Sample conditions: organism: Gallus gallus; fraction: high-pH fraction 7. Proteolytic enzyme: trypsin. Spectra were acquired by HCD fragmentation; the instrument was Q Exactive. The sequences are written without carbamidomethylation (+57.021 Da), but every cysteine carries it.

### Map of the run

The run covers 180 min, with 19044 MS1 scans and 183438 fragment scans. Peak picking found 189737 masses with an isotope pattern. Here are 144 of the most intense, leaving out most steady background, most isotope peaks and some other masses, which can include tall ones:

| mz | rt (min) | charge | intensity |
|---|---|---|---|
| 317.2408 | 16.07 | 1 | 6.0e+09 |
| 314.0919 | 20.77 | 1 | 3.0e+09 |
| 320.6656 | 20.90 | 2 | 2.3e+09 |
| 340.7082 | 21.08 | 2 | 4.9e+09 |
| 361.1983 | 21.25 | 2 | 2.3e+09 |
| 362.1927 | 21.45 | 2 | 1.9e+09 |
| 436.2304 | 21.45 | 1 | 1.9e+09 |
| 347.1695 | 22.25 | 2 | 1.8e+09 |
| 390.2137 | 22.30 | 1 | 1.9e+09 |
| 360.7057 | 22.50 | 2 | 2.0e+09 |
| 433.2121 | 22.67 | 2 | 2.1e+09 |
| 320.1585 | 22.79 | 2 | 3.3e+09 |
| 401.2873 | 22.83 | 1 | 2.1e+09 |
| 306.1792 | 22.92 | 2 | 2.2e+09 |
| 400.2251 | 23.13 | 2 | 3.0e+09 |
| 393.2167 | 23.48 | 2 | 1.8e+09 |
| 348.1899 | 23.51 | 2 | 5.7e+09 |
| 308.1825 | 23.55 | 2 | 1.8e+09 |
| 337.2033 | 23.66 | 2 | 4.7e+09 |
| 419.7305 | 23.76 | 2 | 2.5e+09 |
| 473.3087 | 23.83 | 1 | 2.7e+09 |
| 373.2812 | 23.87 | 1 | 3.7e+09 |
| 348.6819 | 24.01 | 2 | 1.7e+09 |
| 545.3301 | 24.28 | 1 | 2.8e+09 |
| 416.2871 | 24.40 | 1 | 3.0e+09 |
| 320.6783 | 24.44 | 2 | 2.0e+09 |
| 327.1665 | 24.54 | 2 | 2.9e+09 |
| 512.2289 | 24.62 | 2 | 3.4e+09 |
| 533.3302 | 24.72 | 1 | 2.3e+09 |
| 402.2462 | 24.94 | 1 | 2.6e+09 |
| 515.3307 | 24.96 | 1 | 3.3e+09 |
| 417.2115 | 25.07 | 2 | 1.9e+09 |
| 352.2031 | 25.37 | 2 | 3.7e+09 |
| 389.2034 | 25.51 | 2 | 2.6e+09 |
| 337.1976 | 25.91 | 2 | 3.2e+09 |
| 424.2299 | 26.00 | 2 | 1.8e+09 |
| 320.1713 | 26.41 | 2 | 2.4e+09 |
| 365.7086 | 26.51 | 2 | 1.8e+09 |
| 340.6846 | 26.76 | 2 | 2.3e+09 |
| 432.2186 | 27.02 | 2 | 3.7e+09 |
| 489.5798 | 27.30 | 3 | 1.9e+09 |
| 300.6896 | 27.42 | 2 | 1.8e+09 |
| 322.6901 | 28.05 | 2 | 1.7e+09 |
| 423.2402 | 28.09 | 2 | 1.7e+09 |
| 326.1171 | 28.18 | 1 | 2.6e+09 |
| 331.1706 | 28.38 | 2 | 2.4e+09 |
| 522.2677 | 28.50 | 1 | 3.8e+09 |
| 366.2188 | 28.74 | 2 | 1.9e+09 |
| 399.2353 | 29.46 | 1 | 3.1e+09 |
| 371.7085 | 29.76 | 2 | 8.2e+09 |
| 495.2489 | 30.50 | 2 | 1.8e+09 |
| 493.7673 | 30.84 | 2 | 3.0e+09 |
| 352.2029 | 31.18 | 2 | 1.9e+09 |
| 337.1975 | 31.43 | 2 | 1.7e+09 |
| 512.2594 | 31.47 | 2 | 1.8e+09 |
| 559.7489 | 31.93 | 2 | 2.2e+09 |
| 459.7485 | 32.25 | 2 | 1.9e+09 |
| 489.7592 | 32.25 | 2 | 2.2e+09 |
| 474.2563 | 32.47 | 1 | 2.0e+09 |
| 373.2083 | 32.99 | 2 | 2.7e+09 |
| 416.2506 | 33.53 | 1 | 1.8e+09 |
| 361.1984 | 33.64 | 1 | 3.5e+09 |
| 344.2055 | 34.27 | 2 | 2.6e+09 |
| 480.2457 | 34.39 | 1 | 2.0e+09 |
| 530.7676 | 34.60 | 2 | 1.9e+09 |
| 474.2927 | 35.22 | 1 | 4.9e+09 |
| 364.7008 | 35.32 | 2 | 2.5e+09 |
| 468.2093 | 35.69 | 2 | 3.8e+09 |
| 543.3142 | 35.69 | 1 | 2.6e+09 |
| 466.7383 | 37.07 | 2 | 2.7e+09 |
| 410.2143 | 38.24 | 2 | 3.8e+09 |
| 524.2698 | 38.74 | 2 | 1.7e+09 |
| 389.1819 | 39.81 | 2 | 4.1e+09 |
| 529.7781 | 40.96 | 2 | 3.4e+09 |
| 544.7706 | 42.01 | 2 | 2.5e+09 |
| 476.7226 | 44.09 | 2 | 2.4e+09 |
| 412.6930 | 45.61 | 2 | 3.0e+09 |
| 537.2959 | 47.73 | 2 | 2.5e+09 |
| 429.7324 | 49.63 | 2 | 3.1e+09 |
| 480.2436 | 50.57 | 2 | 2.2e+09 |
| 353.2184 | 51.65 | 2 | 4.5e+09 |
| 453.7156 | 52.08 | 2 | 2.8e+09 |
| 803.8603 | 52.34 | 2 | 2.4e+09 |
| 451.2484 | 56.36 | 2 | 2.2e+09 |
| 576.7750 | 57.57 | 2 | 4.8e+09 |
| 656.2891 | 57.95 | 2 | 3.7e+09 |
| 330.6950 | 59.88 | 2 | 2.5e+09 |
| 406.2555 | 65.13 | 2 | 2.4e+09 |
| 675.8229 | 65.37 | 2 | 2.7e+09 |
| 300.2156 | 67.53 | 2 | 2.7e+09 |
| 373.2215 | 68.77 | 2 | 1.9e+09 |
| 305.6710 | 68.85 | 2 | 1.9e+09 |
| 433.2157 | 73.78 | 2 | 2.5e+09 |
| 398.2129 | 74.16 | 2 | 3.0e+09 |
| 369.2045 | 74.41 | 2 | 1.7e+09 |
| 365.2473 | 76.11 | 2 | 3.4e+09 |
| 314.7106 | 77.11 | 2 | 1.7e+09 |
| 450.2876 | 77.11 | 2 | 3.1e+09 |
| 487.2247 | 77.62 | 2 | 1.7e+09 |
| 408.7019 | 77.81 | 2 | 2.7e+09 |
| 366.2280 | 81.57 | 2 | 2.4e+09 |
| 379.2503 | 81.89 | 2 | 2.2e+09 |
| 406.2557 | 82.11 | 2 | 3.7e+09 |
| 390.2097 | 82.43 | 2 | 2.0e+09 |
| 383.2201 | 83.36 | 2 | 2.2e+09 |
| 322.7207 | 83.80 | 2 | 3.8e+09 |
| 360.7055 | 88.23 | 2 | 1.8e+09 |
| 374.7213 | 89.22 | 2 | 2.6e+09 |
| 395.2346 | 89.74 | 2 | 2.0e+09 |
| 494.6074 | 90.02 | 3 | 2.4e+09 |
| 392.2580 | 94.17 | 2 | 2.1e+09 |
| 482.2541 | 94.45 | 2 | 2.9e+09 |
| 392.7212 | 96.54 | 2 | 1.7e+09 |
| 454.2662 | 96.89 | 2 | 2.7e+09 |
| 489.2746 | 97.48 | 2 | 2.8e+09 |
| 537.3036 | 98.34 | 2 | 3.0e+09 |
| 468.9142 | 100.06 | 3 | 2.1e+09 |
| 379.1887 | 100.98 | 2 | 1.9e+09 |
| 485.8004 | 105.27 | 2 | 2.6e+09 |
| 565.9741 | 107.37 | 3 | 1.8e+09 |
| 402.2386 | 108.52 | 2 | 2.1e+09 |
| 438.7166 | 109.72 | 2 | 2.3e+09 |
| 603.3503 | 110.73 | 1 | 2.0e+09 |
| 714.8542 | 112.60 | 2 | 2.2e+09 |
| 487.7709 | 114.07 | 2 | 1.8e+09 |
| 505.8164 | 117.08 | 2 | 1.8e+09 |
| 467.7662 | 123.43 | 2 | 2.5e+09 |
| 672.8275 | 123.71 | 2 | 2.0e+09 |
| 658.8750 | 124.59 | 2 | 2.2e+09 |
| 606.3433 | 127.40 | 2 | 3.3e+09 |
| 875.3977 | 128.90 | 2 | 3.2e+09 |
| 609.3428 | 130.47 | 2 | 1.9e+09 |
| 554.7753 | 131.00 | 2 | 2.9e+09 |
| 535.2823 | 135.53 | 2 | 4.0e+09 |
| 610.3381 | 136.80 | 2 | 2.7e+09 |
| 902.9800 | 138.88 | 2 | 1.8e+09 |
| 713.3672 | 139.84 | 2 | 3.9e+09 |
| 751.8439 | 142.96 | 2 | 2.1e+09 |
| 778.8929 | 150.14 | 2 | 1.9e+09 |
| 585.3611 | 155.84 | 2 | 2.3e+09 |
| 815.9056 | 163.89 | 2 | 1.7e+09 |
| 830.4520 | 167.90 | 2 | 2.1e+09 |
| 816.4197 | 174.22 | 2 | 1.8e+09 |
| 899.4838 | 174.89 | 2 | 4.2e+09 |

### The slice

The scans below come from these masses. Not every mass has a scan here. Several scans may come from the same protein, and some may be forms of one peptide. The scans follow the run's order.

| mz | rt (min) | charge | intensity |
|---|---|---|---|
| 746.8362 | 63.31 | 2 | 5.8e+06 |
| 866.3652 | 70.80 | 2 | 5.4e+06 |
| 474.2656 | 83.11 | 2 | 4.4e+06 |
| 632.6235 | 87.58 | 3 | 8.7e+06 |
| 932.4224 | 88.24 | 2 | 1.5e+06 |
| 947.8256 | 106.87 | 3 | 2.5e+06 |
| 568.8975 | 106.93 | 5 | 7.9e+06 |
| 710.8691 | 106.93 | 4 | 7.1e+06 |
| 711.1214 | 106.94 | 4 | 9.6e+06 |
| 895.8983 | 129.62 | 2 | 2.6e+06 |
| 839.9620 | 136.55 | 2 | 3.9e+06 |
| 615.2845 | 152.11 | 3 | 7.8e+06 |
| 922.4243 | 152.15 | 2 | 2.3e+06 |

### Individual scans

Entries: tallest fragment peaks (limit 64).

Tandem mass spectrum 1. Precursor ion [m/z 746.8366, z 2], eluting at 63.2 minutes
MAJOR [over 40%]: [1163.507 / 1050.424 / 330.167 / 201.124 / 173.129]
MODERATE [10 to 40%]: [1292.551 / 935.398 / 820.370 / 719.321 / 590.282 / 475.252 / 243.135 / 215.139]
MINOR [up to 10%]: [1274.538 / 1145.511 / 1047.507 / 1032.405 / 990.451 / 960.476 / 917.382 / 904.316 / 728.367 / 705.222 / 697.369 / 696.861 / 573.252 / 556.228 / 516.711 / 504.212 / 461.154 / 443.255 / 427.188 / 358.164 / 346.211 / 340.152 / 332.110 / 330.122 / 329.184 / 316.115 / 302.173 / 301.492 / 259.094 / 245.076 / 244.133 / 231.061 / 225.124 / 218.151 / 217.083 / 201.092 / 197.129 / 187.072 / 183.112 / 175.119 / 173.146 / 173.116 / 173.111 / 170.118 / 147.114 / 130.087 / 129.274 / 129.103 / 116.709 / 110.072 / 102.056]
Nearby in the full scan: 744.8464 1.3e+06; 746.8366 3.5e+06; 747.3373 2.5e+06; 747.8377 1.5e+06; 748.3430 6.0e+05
Annotation: 147.114 (y1 +K), 218.151 (y2 +A), 346.211 (y3 +Q), 475.252 (y4 +E), 590.282 (y5 +D), 719.321 (y6 +E), 820.370 (y7 +T), 935.398 (y8 +D), 1050.424 (y9 +D), 1163.507 (y10 +I), 1292.551 (y11 +E), 201.124 (b2 +SL), 330.167 (b3 +E), 443.255 (b4 +I), 129.103 (y1-H2O), 130.087 (y1-NH3), 329.184 (y3-NH3), 573.252 (y5-NH3), 917.382 (y8-H2O), 1032.405 (y9-H2O), 516.711 (y9-H2O++), 1274.538 (y11-H2O), 183.112 (b2-H2O), 173.129 (a2), 302.173 (a3), 215.139 (int(LE-CO)), 217.083 (int(DT)), 225.124 (int(LE-H2O)), 231.061 (int(DD)), 243.135 (int(LE)), 245.076 (int(ED)), 332.110 (int(DDT)), 340.152 (int(EID-H2O)), 358.164 (int(EID)), 461.154 (int(DDTE)), 102.056 (imm. E)
Match: SLEIDDTEDEQAK
ID confidence: confident
Competing matches: -
From: non-specific serine/threonine protein kinase (NEK1, A0A8V0Y074)

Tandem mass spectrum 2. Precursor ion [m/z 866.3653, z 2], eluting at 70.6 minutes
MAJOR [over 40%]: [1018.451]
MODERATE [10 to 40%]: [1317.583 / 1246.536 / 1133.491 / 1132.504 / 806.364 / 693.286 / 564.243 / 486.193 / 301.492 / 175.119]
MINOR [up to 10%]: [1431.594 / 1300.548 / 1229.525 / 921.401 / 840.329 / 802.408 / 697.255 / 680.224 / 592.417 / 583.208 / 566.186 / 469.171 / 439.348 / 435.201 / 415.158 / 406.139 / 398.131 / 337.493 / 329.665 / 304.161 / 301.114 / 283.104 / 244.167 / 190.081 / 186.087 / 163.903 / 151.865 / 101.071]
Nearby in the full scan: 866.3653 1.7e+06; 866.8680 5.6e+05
Annotation: 175.119 (y1 +R), 304.161 (y2 +E), 435.201 (y3 +M), 564.243 (y4 +E), 693.286 (y5 +E), 806.364 (y6 +L), 921.401 (y7 +D), 1018.451 (y8 +P), 1132.504 (y9 +N), 1246.536 (y10 +N), 1317.583 (y11 +A), 301.114 (b3 +DGQ), 415.158 (b4 +N), 486.193 (b5 +A), 1300.548 (y11-NH3), 283.104 (b3-H2O), 398.131 (b4-NH3), 469.171 (b5-NH3), 583.208 (b6-NH3), 697.255 (b7-NH3), 186.087 (int(GQ)), 101.071 (imm. Q)
Match: DGQNANNPDLEEMER
ID confidence: confident
Competing matches: -
From: Homocysteine-responsive endoplasmic reticulum-resident ubiquitin-like domain member 2 protein (HERPUD2, A0A8V0Z2H0)

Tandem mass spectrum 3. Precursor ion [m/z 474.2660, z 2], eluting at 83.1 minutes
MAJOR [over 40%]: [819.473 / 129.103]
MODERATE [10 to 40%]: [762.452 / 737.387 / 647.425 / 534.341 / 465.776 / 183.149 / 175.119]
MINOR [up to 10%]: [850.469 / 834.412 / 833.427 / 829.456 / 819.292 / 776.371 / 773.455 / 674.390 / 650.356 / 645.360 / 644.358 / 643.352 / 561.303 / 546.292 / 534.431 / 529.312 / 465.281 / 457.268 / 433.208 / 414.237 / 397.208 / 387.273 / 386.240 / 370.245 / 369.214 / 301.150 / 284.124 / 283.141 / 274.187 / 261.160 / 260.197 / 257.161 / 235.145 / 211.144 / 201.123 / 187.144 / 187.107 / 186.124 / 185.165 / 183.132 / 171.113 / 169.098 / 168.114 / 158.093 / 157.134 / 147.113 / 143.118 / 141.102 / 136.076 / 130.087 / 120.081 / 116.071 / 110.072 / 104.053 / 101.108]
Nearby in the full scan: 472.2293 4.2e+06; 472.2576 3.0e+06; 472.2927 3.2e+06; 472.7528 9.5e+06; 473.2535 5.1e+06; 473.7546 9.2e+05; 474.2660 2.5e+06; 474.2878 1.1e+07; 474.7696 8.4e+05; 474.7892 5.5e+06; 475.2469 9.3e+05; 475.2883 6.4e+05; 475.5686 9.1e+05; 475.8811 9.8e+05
Annotation: 147.113 (y1 +K), 650.356 (y6), 737.387 (y7 +S), 850.469 (y8 +L), 211.144 (b2 +PL), 643.352 (b6), 129.103 (y1-H2O), 130.087 (y1-NH3), 186.124 (y2-H2O), 187.107 (y2-NH3), 386.240 (y4-H2O), 183.149 (a2), 101.108 (imm. K), 104.053 (imm. M)
Match: PLSVM(ox)VTGK
ID confidence: possible
Competing matches: PISMTSALK [unlikely]

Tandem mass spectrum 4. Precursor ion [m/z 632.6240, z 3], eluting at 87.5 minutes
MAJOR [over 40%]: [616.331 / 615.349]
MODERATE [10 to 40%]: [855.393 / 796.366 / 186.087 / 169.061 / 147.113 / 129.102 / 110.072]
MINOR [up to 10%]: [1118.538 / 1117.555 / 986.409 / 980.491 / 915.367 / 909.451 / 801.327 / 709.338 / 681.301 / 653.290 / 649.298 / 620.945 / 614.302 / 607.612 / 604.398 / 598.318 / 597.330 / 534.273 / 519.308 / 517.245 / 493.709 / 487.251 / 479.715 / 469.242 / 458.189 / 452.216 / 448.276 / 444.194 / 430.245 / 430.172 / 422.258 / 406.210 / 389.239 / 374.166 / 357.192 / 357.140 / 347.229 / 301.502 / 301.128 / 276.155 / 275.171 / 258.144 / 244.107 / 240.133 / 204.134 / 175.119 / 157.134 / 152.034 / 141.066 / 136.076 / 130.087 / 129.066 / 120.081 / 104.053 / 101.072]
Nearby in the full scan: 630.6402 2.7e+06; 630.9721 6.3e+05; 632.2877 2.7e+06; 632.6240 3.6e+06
Annotation: 147.113 (y1 +K), 275.171 (y2 +Q), 406.210 (y3 +M), 534.273 (y4 +Q), 649.298 (y5 +D), 796.366 (y6 +F), 909.451 (y7 +I), 980.491 (y8 +A), 1117.555 (y9 +H), 709.338 (y11++ +HY), 855.393 (y13++ +YE), 186.087 (b2 +GQ), 915.367 (b7), 458.189 (b7++), 986.409 (b8 +A), 493.709 (b8++), 681.301 (b11++ +IFD), 129.102 (y1-H2O), 130.087 (y1-NH3), 258.144 (y2-NH3), 517.245 (y4-NH3), 169.061 (b2-NH3), 430.172 (int(YEH)), 101.072 (imm. Q), 104.053 (imm. M), 110.072 (imm. H), 120.081 (imm. F), 136.076 (imm. Y)
Match: GQYEHYHAIFDQMQK with an M+1 precursor
ID confidence: confident
Competing matches: -
From: non-specific serine/threonine protein kinase (NEK1, A0A8V0Y074)

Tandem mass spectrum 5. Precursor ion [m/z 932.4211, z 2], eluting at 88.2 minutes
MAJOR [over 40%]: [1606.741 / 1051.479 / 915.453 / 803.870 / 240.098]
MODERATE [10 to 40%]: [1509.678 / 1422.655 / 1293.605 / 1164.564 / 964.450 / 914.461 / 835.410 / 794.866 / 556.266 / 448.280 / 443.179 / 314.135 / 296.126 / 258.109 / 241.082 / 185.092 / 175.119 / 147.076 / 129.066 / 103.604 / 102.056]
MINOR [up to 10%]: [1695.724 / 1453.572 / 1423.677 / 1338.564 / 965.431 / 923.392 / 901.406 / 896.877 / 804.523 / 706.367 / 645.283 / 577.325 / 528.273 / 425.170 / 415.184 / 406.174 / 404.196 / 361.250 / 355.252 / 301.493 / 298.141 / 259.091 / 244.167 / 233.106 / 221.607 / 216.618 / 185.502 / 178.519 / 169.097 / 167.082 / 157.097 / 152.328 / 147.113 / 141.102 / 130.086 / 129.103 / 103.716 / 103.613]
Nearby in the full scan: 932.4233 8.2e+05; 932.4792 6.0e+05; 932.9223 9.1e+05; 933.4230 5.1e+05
Annotation: 147.113 (y1 +K), 361.250 (y3 +TL), 448.280 (y4 +S), 577.325 (y5 +E), 706.367 (y6 +E), 835.410 (y7 +E), 964.450 (y8 +E), 1051.479 (y9 +S), 1164.564 (y10 +L), 1293.605 (y11 +E), 1422.655 (y12 +E), 1509.678 (y13 +S), 1606.741 (y14 +P), 803.870 (y14++), 258.109 (b2 +EQ), 129.103 (y1-H2O), 130.086 (y1-NH3), 794.866 (y14-H2O++), 240.098 (b2-H2O), 241.082 (b2-NH3), 425.170 (b4-NH3), 102.056 (a1), 157.097 (int(PS-CO)), 167.082 (int(PS-H2O)), 185.092 (int(PS)), 259.091 (int(EE)), 296.126 (int(PSE-H2O)), 314.135 (int(PSE)), 443.179 (int(PSEE)), 556.266 (int(PSEEL))
Match: EQPSEELSEEEESTLK
ID confidence: confident
Competing matches: -
From: non-specific serine/threonine protein kinase (NEK1, A0A8V0Y074)

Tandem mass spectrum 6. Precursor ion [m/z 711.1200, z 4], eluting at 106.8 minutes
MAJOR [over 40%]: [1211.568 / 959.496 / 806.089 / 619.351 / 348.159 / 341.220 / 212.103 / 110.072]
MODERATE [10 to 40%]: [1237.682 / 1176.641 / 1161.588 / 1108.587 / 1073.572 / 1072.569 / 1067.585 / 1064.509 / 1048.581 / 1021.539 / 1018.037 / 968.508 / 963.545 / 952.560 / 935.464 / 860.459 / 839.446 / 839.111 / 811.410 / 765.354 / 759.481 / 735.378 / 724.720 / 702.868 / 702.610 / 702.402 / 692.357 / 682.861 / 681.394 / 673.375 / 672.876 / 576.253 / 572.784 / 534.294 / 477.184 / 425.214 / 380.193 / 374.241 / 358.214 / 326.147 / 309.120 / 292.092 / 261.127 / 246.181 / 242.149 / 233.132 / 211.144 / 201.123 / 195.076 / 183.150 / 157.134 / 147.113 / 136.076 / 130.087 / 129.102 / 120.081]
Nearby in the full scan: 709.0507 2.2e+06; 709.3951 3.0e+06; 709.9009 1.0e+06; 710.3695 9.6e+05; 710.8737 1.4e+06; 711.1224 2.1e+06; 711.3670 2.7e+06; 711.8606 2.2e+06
Annotation: 147.113 (y1 +K), 341.220 (y3 +PP), 681.394 (y7), 1108.587 (y11), 672.876 (y13++ +VH), 968.508 (y20++), 1018.037 (y21++ +V), 724.720 (y22+++ +H), 806.089 (y24+++ +PF), 839.111 (y25+++ +V), 212.103 (b2 +NP), 326.147 (b3 +N), 425.214 (b4 +V), 1161.588 (b12), 129.102 (y1-H2O), 130.087 (y1-NH3), 860.459 (y17-NH3++), 959.496 (y20-H2O++), 195.076 (b2-NH3), 309.120 (b3-NH3), 572.784 (b12-NH3++), 242.149 (int(IQ)), 692.357 (int(PNVPFH)), 110.072 (imm. H), 120.081 (imm. F), 673.375 (y13++ iso1), 839.446 (y25+++ iso1)
Match: NPNVPFHVGAAGHTPVHGIQEPGVSPPK with an M+1 precursor
ID confidence: probable
Competing matches: -
From: non-specific serine/threonine protein kinase (NEK1, A0A8V0Y074)

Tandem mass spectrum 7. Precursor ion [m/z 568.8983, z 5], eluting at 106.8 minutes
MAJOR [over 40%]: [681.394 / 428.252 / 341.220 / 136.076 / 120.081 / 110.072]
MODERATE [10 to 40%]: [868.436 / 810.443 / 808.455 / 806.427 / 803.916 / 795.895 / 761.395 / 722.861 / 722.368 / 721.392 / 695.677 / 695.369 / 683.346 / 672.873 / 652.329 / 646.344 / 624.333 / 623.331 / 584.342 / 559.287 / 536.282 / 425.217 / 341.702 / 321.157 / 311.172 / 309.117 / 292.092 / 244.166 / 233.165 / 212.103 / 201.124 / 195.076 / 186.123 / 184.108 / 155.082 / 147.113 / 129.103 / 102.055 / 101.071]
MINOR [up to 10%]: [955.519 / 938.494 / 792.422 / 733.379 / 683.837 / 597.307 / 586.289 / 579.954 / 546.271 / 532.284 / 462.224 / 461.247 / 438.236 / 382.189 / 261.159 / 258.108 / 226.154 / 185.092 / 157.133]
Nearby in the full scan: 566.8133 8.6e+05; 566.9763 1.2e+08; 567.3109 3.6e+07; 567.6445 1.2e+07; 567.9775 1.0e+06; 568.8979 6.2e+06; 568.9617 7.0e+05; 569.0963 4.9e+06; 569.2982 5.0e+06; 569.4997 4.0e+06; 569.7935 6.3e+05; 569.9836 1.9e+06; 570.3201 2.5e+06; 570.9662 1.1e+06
Annotation: 147.113 (y1 +K), 244.166 (y2 +P), 341.220 (y3 +P), 428.252 (y4 +S), 584.342 (y6 +GV), 681.394 (y7 +P), 810.443 (y8 +E), 938.494 (y9 +Q), 623.331 (y12++ +HGI), 672.873 (y13++ +V), 721.392 (y14++ +P), 212.103 (b2 +NP), 425.217 (b4 +NV), 597.307 (b18+++), 129.103 (y1-H2O), 226.154 (y2-H2O), 792.422 (y8-H2O), 461.247 (y9-NH3++), 195.076 (b2-NH3), 309.117 (b3-NH3), 184.108 (a2), 155.082 (int(PG)), 185.092 (int(SP)), 258.108 (int(QE)), 311.172 (int(PNV)), 382.189 (int(PFH)), 438.236 (int(PGVSP)), 101.071 (imm. Q), 102.055 (imm. E), 110.072 (imm. H), 120.081 (imm. F)
Match: NPNVPFHVGAAGHTPVHGIQEPGVSPPK
ID confidence: confident
Competing matches: -
From: non-specific serine/threonine protein kinase (NEK1, A0A8V0Y074)

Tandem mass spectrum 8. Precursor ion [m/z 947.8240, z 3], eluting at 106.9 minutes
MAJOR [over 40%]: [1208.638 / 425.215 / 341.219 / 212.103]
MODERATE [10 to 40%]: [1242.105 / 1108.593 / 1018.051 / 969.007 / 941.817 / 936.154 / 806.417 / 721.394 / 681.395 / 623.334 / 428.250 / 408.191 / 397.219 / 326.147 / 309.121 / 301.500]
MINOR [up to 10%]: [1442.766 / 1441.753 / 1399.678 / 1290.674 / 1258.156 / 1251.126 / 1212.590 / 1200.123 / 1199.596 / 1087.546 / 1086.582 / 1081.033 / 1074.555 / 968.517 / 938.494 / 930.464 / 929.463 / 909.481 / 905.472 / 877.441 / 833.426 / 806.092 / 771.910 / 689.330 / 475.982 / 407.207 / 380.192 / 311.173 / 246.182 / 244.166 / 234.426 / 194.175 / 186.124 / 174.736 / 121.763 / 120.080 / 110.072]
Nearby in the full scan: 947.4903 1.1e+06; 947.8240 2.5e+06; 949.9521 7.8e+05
Annotation: 244.166 (y2 +PK), 341.219 (y3 +P), 428.250 (y4 +S), 681.395 (y7 +PGV), 938.494 (y9 +QE), 1108.593 (y11 +GI), 623.334 (y12++ +H), 1441.753 (y14 +PV), 721.394 (y14++), 771.910 (y15++ +T), 968.517 (y20++), 1018.051 (y21++ +V), 1086.582 (y22++ +H), 1208.638 (y24++ +PF), 1258.156 (y25++ +V), 909.481 (y27+++ +PN), 212.103 (b2 +NP), 326.147 (b3 +N), 425.215 (b4 +V), 905.472 (b8), 1399.678 (b14), 1200.123 (y24-NH3++), 309.121 (b3-NH3), 407.207 (b4-H2O), 408.191 (b4-NH3), 1087.546 (b11-NH3), 1242.105 (b25-NH3++), 397.219 (a4), 941.817 (precursor-NH3+++), 311.173 (int(PNV)), 110.072 (imm. H), 120.080 (imm. F), 1442.766 (y14 iso1)
Match: NPNVPFHVGAAGHTPVHGIQEPGVSPPK with an M+1 precursor
ID confidence: confident
Competing matches: -
From: non-specific serine/threonine protein kinase (NEK1, A0A8V0Y074)

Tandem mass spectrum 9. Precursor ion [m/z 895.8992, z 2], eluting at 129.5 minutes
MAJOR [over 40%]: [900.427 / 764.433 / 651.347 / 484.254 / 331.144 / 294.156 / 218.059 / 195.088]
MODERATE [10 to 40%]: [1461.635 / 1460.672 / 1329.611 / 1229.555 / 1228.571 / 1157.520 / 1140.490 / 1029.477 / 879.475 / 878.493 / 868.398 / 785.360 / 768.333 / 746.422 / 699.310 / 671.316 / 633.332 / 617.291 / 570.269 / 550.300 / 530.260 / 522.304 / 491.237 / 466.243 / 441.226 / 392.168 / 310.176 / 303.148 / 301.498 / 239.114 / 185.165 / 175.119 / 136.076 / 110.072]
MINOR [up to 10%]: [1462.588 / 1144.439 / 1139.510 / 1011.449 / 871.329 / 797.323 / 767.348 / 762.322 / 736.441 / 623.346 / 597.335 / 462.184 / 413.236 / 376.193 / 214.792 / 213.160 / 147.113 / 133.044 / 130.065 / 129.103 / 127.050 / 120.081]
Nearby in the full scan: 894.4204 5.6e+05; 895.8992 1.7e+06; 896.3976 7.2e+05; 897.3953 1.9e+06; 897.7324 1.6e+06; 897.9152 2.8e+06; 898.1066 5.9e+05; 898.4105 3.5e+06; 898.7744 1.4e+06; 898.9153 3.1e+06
Annotation: 147.113 (y1 +K), 310.176 (y2 +Y), 530.260 (y4 +GY), 617.291 (y5 +S), 900.427 (y7 +PW), 1029.477 (y8 +E), 1157.520 (y9 +Q), 1228.571 (y10 +A), 1329.611 (y11 +T), 1460.672 (y12 +M), 218.059 (b2 +CG), 331.144 (b3 +L), 462.184 (b4 +M), 762.322 (b7 +TAQ), 129.103 (y1-H2O), 785.360 (y6-H2O), 1011.449 (y8-H2O), 1139.510 (y9-H2O), 1140.490 (y9-NH3), 570.269 (y9-H2O++), 133.044 (a1), 303.148 (a3), 136.076 (imm. Y)
Match: CGLMTAQEPWSGYYK
ID confidence: confident
Competing matches: -
From: Galactocerebrosidase (GALC, A0A8V0ZAV4)

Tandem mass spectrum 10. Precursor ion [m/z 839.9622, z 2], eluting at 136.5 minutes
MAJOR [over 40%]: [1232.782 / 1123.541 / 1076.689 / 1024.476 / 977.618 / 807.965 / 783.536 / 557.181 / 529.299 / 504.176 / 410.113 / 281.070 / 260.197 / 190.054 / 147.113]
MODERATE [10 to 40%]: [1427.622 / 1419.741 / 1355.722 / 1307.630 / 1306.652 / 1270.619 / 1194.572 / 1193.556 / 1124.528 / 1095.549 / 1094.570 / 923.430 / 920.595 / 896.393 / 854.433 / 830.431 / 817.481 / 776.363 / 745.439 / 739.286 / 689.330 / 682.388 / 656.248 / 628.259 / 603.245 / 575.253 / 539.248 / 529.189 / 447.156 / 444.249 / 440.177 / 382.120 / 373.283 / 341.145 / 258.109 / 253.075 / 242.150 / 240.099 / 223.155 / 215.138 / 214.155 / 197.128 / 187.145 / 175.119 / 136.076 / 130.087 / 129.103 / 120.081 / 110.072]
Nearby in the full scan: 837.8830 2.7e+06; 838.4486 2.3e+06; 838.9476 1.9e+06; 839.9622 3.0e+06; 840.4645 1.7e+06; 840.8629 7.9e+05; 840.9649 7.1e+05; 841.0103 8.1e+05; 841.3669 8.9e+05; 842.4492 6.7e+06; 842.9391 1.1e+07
Annotation: 147.113 (y1 +K), 260.197 (y2 +I), 373.283 (y3 +I), 783.536 (y7), 920.595 (y8 +H), 977.618 (y9 +G), 1076.689 (y10 +V), 1232.782 (y12 +GV), 745.439 (y14++ +EQ), 190.054 (b1 +(ac)-M(ox)), 447.156 (b3 +EQ), 504.176 (b4 +G), 603.245 (b5 +V), 896.393 (b8 +VGH), 1193.556 (b11 +PVT), 1306.652 (b12 +L), 1419.741 (b13 +I), 129.103 (y1-H2O), 130.087 (y1-NH3), 440.177 (b4-CH4SO), 539.248 (b5-CH4SO), 575.253 (a5), 807.965 (precursor-CH4SO++), 110.072 (imm. H)
Match: (ac)-M(ox)EQGVVGHPVTLIIK
ID confidence: confident
Competing matches: -
From: Homocysteine-responsive endoplasmic reticulum-resident ubiquitin-like domain member 2 protein (HERPUD2, A0A8V0Z2H0)

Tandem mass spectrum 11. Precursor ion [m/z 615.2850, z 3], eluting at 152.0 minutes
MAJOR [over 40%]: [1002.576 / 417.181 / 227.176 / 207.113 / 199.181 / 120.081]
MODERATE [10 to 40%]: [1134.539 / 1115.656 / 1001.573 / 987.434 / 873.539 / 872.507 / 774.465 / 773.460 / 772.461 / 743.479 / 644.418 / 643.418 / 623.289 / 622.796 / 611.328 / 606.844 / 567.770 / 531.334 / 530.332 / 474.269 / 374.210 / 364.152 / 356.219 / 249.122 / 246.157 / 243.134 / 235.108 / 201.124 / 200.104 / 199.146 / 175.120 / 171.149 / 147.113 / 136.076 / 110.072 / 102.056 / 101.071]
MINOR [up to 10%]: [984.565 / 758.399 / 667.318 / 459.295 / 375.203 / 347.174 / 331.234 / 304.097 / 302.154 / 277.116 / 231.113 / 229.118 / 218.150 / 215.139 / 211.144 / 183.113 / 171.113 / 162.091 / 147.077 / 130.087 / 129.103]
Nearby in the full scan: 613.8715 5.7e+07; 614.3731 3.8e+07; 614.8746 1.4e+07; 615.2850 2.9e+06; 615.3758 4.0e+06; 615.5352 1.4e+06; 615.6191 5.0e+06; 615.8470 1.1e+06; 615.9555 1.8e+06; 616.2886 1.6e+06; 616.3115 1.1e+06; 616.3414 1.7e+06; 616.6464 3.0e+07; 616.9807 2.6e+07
Annotation: 175.120 (y1 +R), 246.157 (y2 +A), 375.203 (y3 +E), 474.269 (y4 +V), 611.328 (y5 +H), 758.399 (y6 +F), 1134.539 (y9 +FDN), 567.770 (y9++), 667.318 (y11++ +AQ), 235.108 (b2 +SF), 364.152 (b3 +E), 622.796 (y10-H2O++), 623.289 (y10-NH3++), 207.113 (a2), 347.174 (int(FAQ)), 101.071 (imm. Q), 102.056 (imm. E), 110.072 (imm. H), 120.081 (imm. F)
Match: SFEFAQFDNFHVEAR
ID confidence: confident
Competing matches: -
From: Galactocerebrosidase (GALC, A0A8V0ZAV4)
Apparently also in the isolation window: LLEVELAQLAK (2+, m/z 613.87): 147.113 (y1), 218.150 (y2), 227.176 (b2), 331.234 (y3), 356.219 (b3), 459.295 (y4), 530.332 (y5), 643.418 (y6), 772.461 (y7)

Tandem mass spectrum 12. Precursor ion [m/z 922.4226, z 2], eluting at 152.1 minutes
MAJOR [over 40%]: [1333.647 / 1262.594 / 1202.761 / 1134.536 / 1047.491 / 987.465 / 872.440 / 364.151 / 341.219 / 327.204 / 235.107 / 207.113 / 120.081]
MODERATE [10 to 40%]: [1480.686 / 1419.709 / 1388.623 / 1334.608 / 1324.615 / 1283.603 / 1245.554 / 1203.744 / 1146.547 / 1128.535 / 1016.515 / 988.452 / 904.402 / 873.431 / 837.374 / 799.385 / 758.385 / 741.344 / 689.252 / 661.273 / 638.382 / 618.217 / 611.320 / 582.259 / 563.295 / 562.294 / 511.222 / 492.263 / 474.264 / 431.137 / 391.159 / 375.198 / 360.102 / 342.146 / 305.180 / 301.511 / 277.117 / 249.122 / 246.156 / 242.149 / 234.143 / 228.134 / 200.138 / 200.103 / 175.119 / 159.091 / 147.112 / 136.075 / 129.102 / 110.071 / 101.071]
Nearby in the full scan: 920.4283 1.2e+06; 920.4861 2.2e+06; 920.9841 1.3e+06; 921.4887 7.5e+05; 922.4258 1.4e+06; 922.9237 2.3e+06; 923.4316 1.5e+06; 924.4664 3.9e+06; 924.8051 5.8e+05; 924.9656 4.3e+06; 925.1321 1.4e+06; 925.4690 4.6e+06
Same neutral mass as scan 11, at another charge and at about the same time. Shared peaks include scan 11's b3, y1, y2, y3, y4, y5, y6 and y9.
Annotation: 175.119 (y1 +R), 246.156 (y2 +A), 375.198 (y3 +E), 474.264 (y4 +V), 611.320 (y5 +H), 758.385 (y6 +F), 872.440 (y7 +N), 987.465 (y8 +D), 1134.536 (y9 +F), 1262.594 (y10 +Q), 1333.647 (y11 +A), 1480.686 (y12 +F), 235.107 (b2 +SF), 364.151 (b3 +E), 511.222 (b4 +F), 582.259 (b5 +A), 1245.554 (y10-NH3), 207.113 (a2), 200.103 (int(AQ)), 249.122 (int(FE-CO)), 277.117 (int(FE)), 391.159 (int(QFD)), 101.071 (imm. Q), 110.071 (imm. H), 120.081 (imm. F)
Match: SFEFAQFDNFHVEAR
ID confidence: confident
Competing matches: -
From: Galactocerebrosidase (GALC, A0A8V0ZAV4)

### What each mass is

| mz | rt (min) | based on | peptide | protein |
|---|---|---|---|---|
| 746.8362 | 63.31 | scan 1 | SLEIDDTEDEQAK | NEK1 |
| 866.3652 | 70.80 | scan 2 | DGQNANNPDLEEMER | HERPUD2 |
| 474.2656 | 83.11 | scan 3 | PLSVM(ox)VTGK (uncertain) | - |
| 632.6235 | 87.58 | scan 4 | GQYEHYHAIFDQMQK with an M+1 precursor | NEK1 |
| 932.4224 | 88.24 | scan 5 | EQPSEELSEEEESTLK | NEK1 |
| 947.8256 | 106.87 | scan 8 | NPNVPFHVGAAGHTPVHGIQEPGVSPPK with an M+1 precursor | NEK1 |
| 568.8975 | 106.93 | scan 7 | NPNVPFHVGAAGHTPVHGIQEPGVSPPK | NEK1 |
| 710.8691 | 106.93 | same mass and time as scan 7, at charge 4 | NPNVPFHVGAAGHTPVHGIQEPGVSPPK | NEK1 |
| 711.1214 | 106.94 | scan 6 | NPNVPFHVGAAGHTPVHGIQEPGVSPPK with an M+1 precursor | NEK1 |
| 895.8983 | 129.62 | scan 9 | CGLMTAQEPWSGYYK | GALC |
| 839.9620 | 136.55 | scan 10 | (ac)-M(ox)EQGVVGHPVTLIIK | HERPUD2 |
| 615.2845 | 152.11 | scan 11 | SFEFAQFDNFHVEAR | GALC |
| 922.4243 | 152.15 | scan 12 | SFEFAQFDNFHVEAR | GALC |

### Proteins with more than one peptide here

- Scans 1, 4, 5, 6, 7 and 8: 4 peptides of non-specific serine/threonine protein kinase (NEK1, A0A8V0Y074). These scans cover residues 442-456, 681-708, 1049-1061 and 1092-1107 of its 1233 residues.
- Scans 2 and 10: 2 peptides of Homocysteine-responsive endoplasmic reticulum-resident ubiquitin-like domain member 2 protein (HERPUD2, A0A8V0Z2H0). These scans cover residues 1-15 and 341-355 of its 406 residues.
- Scans 9, 11 and 12: 2 peptides of Galactocerebrosidase (GALC, A0A8V0ZAV4). These scans cover residues 354-368 and 701-715 of its 715 residues.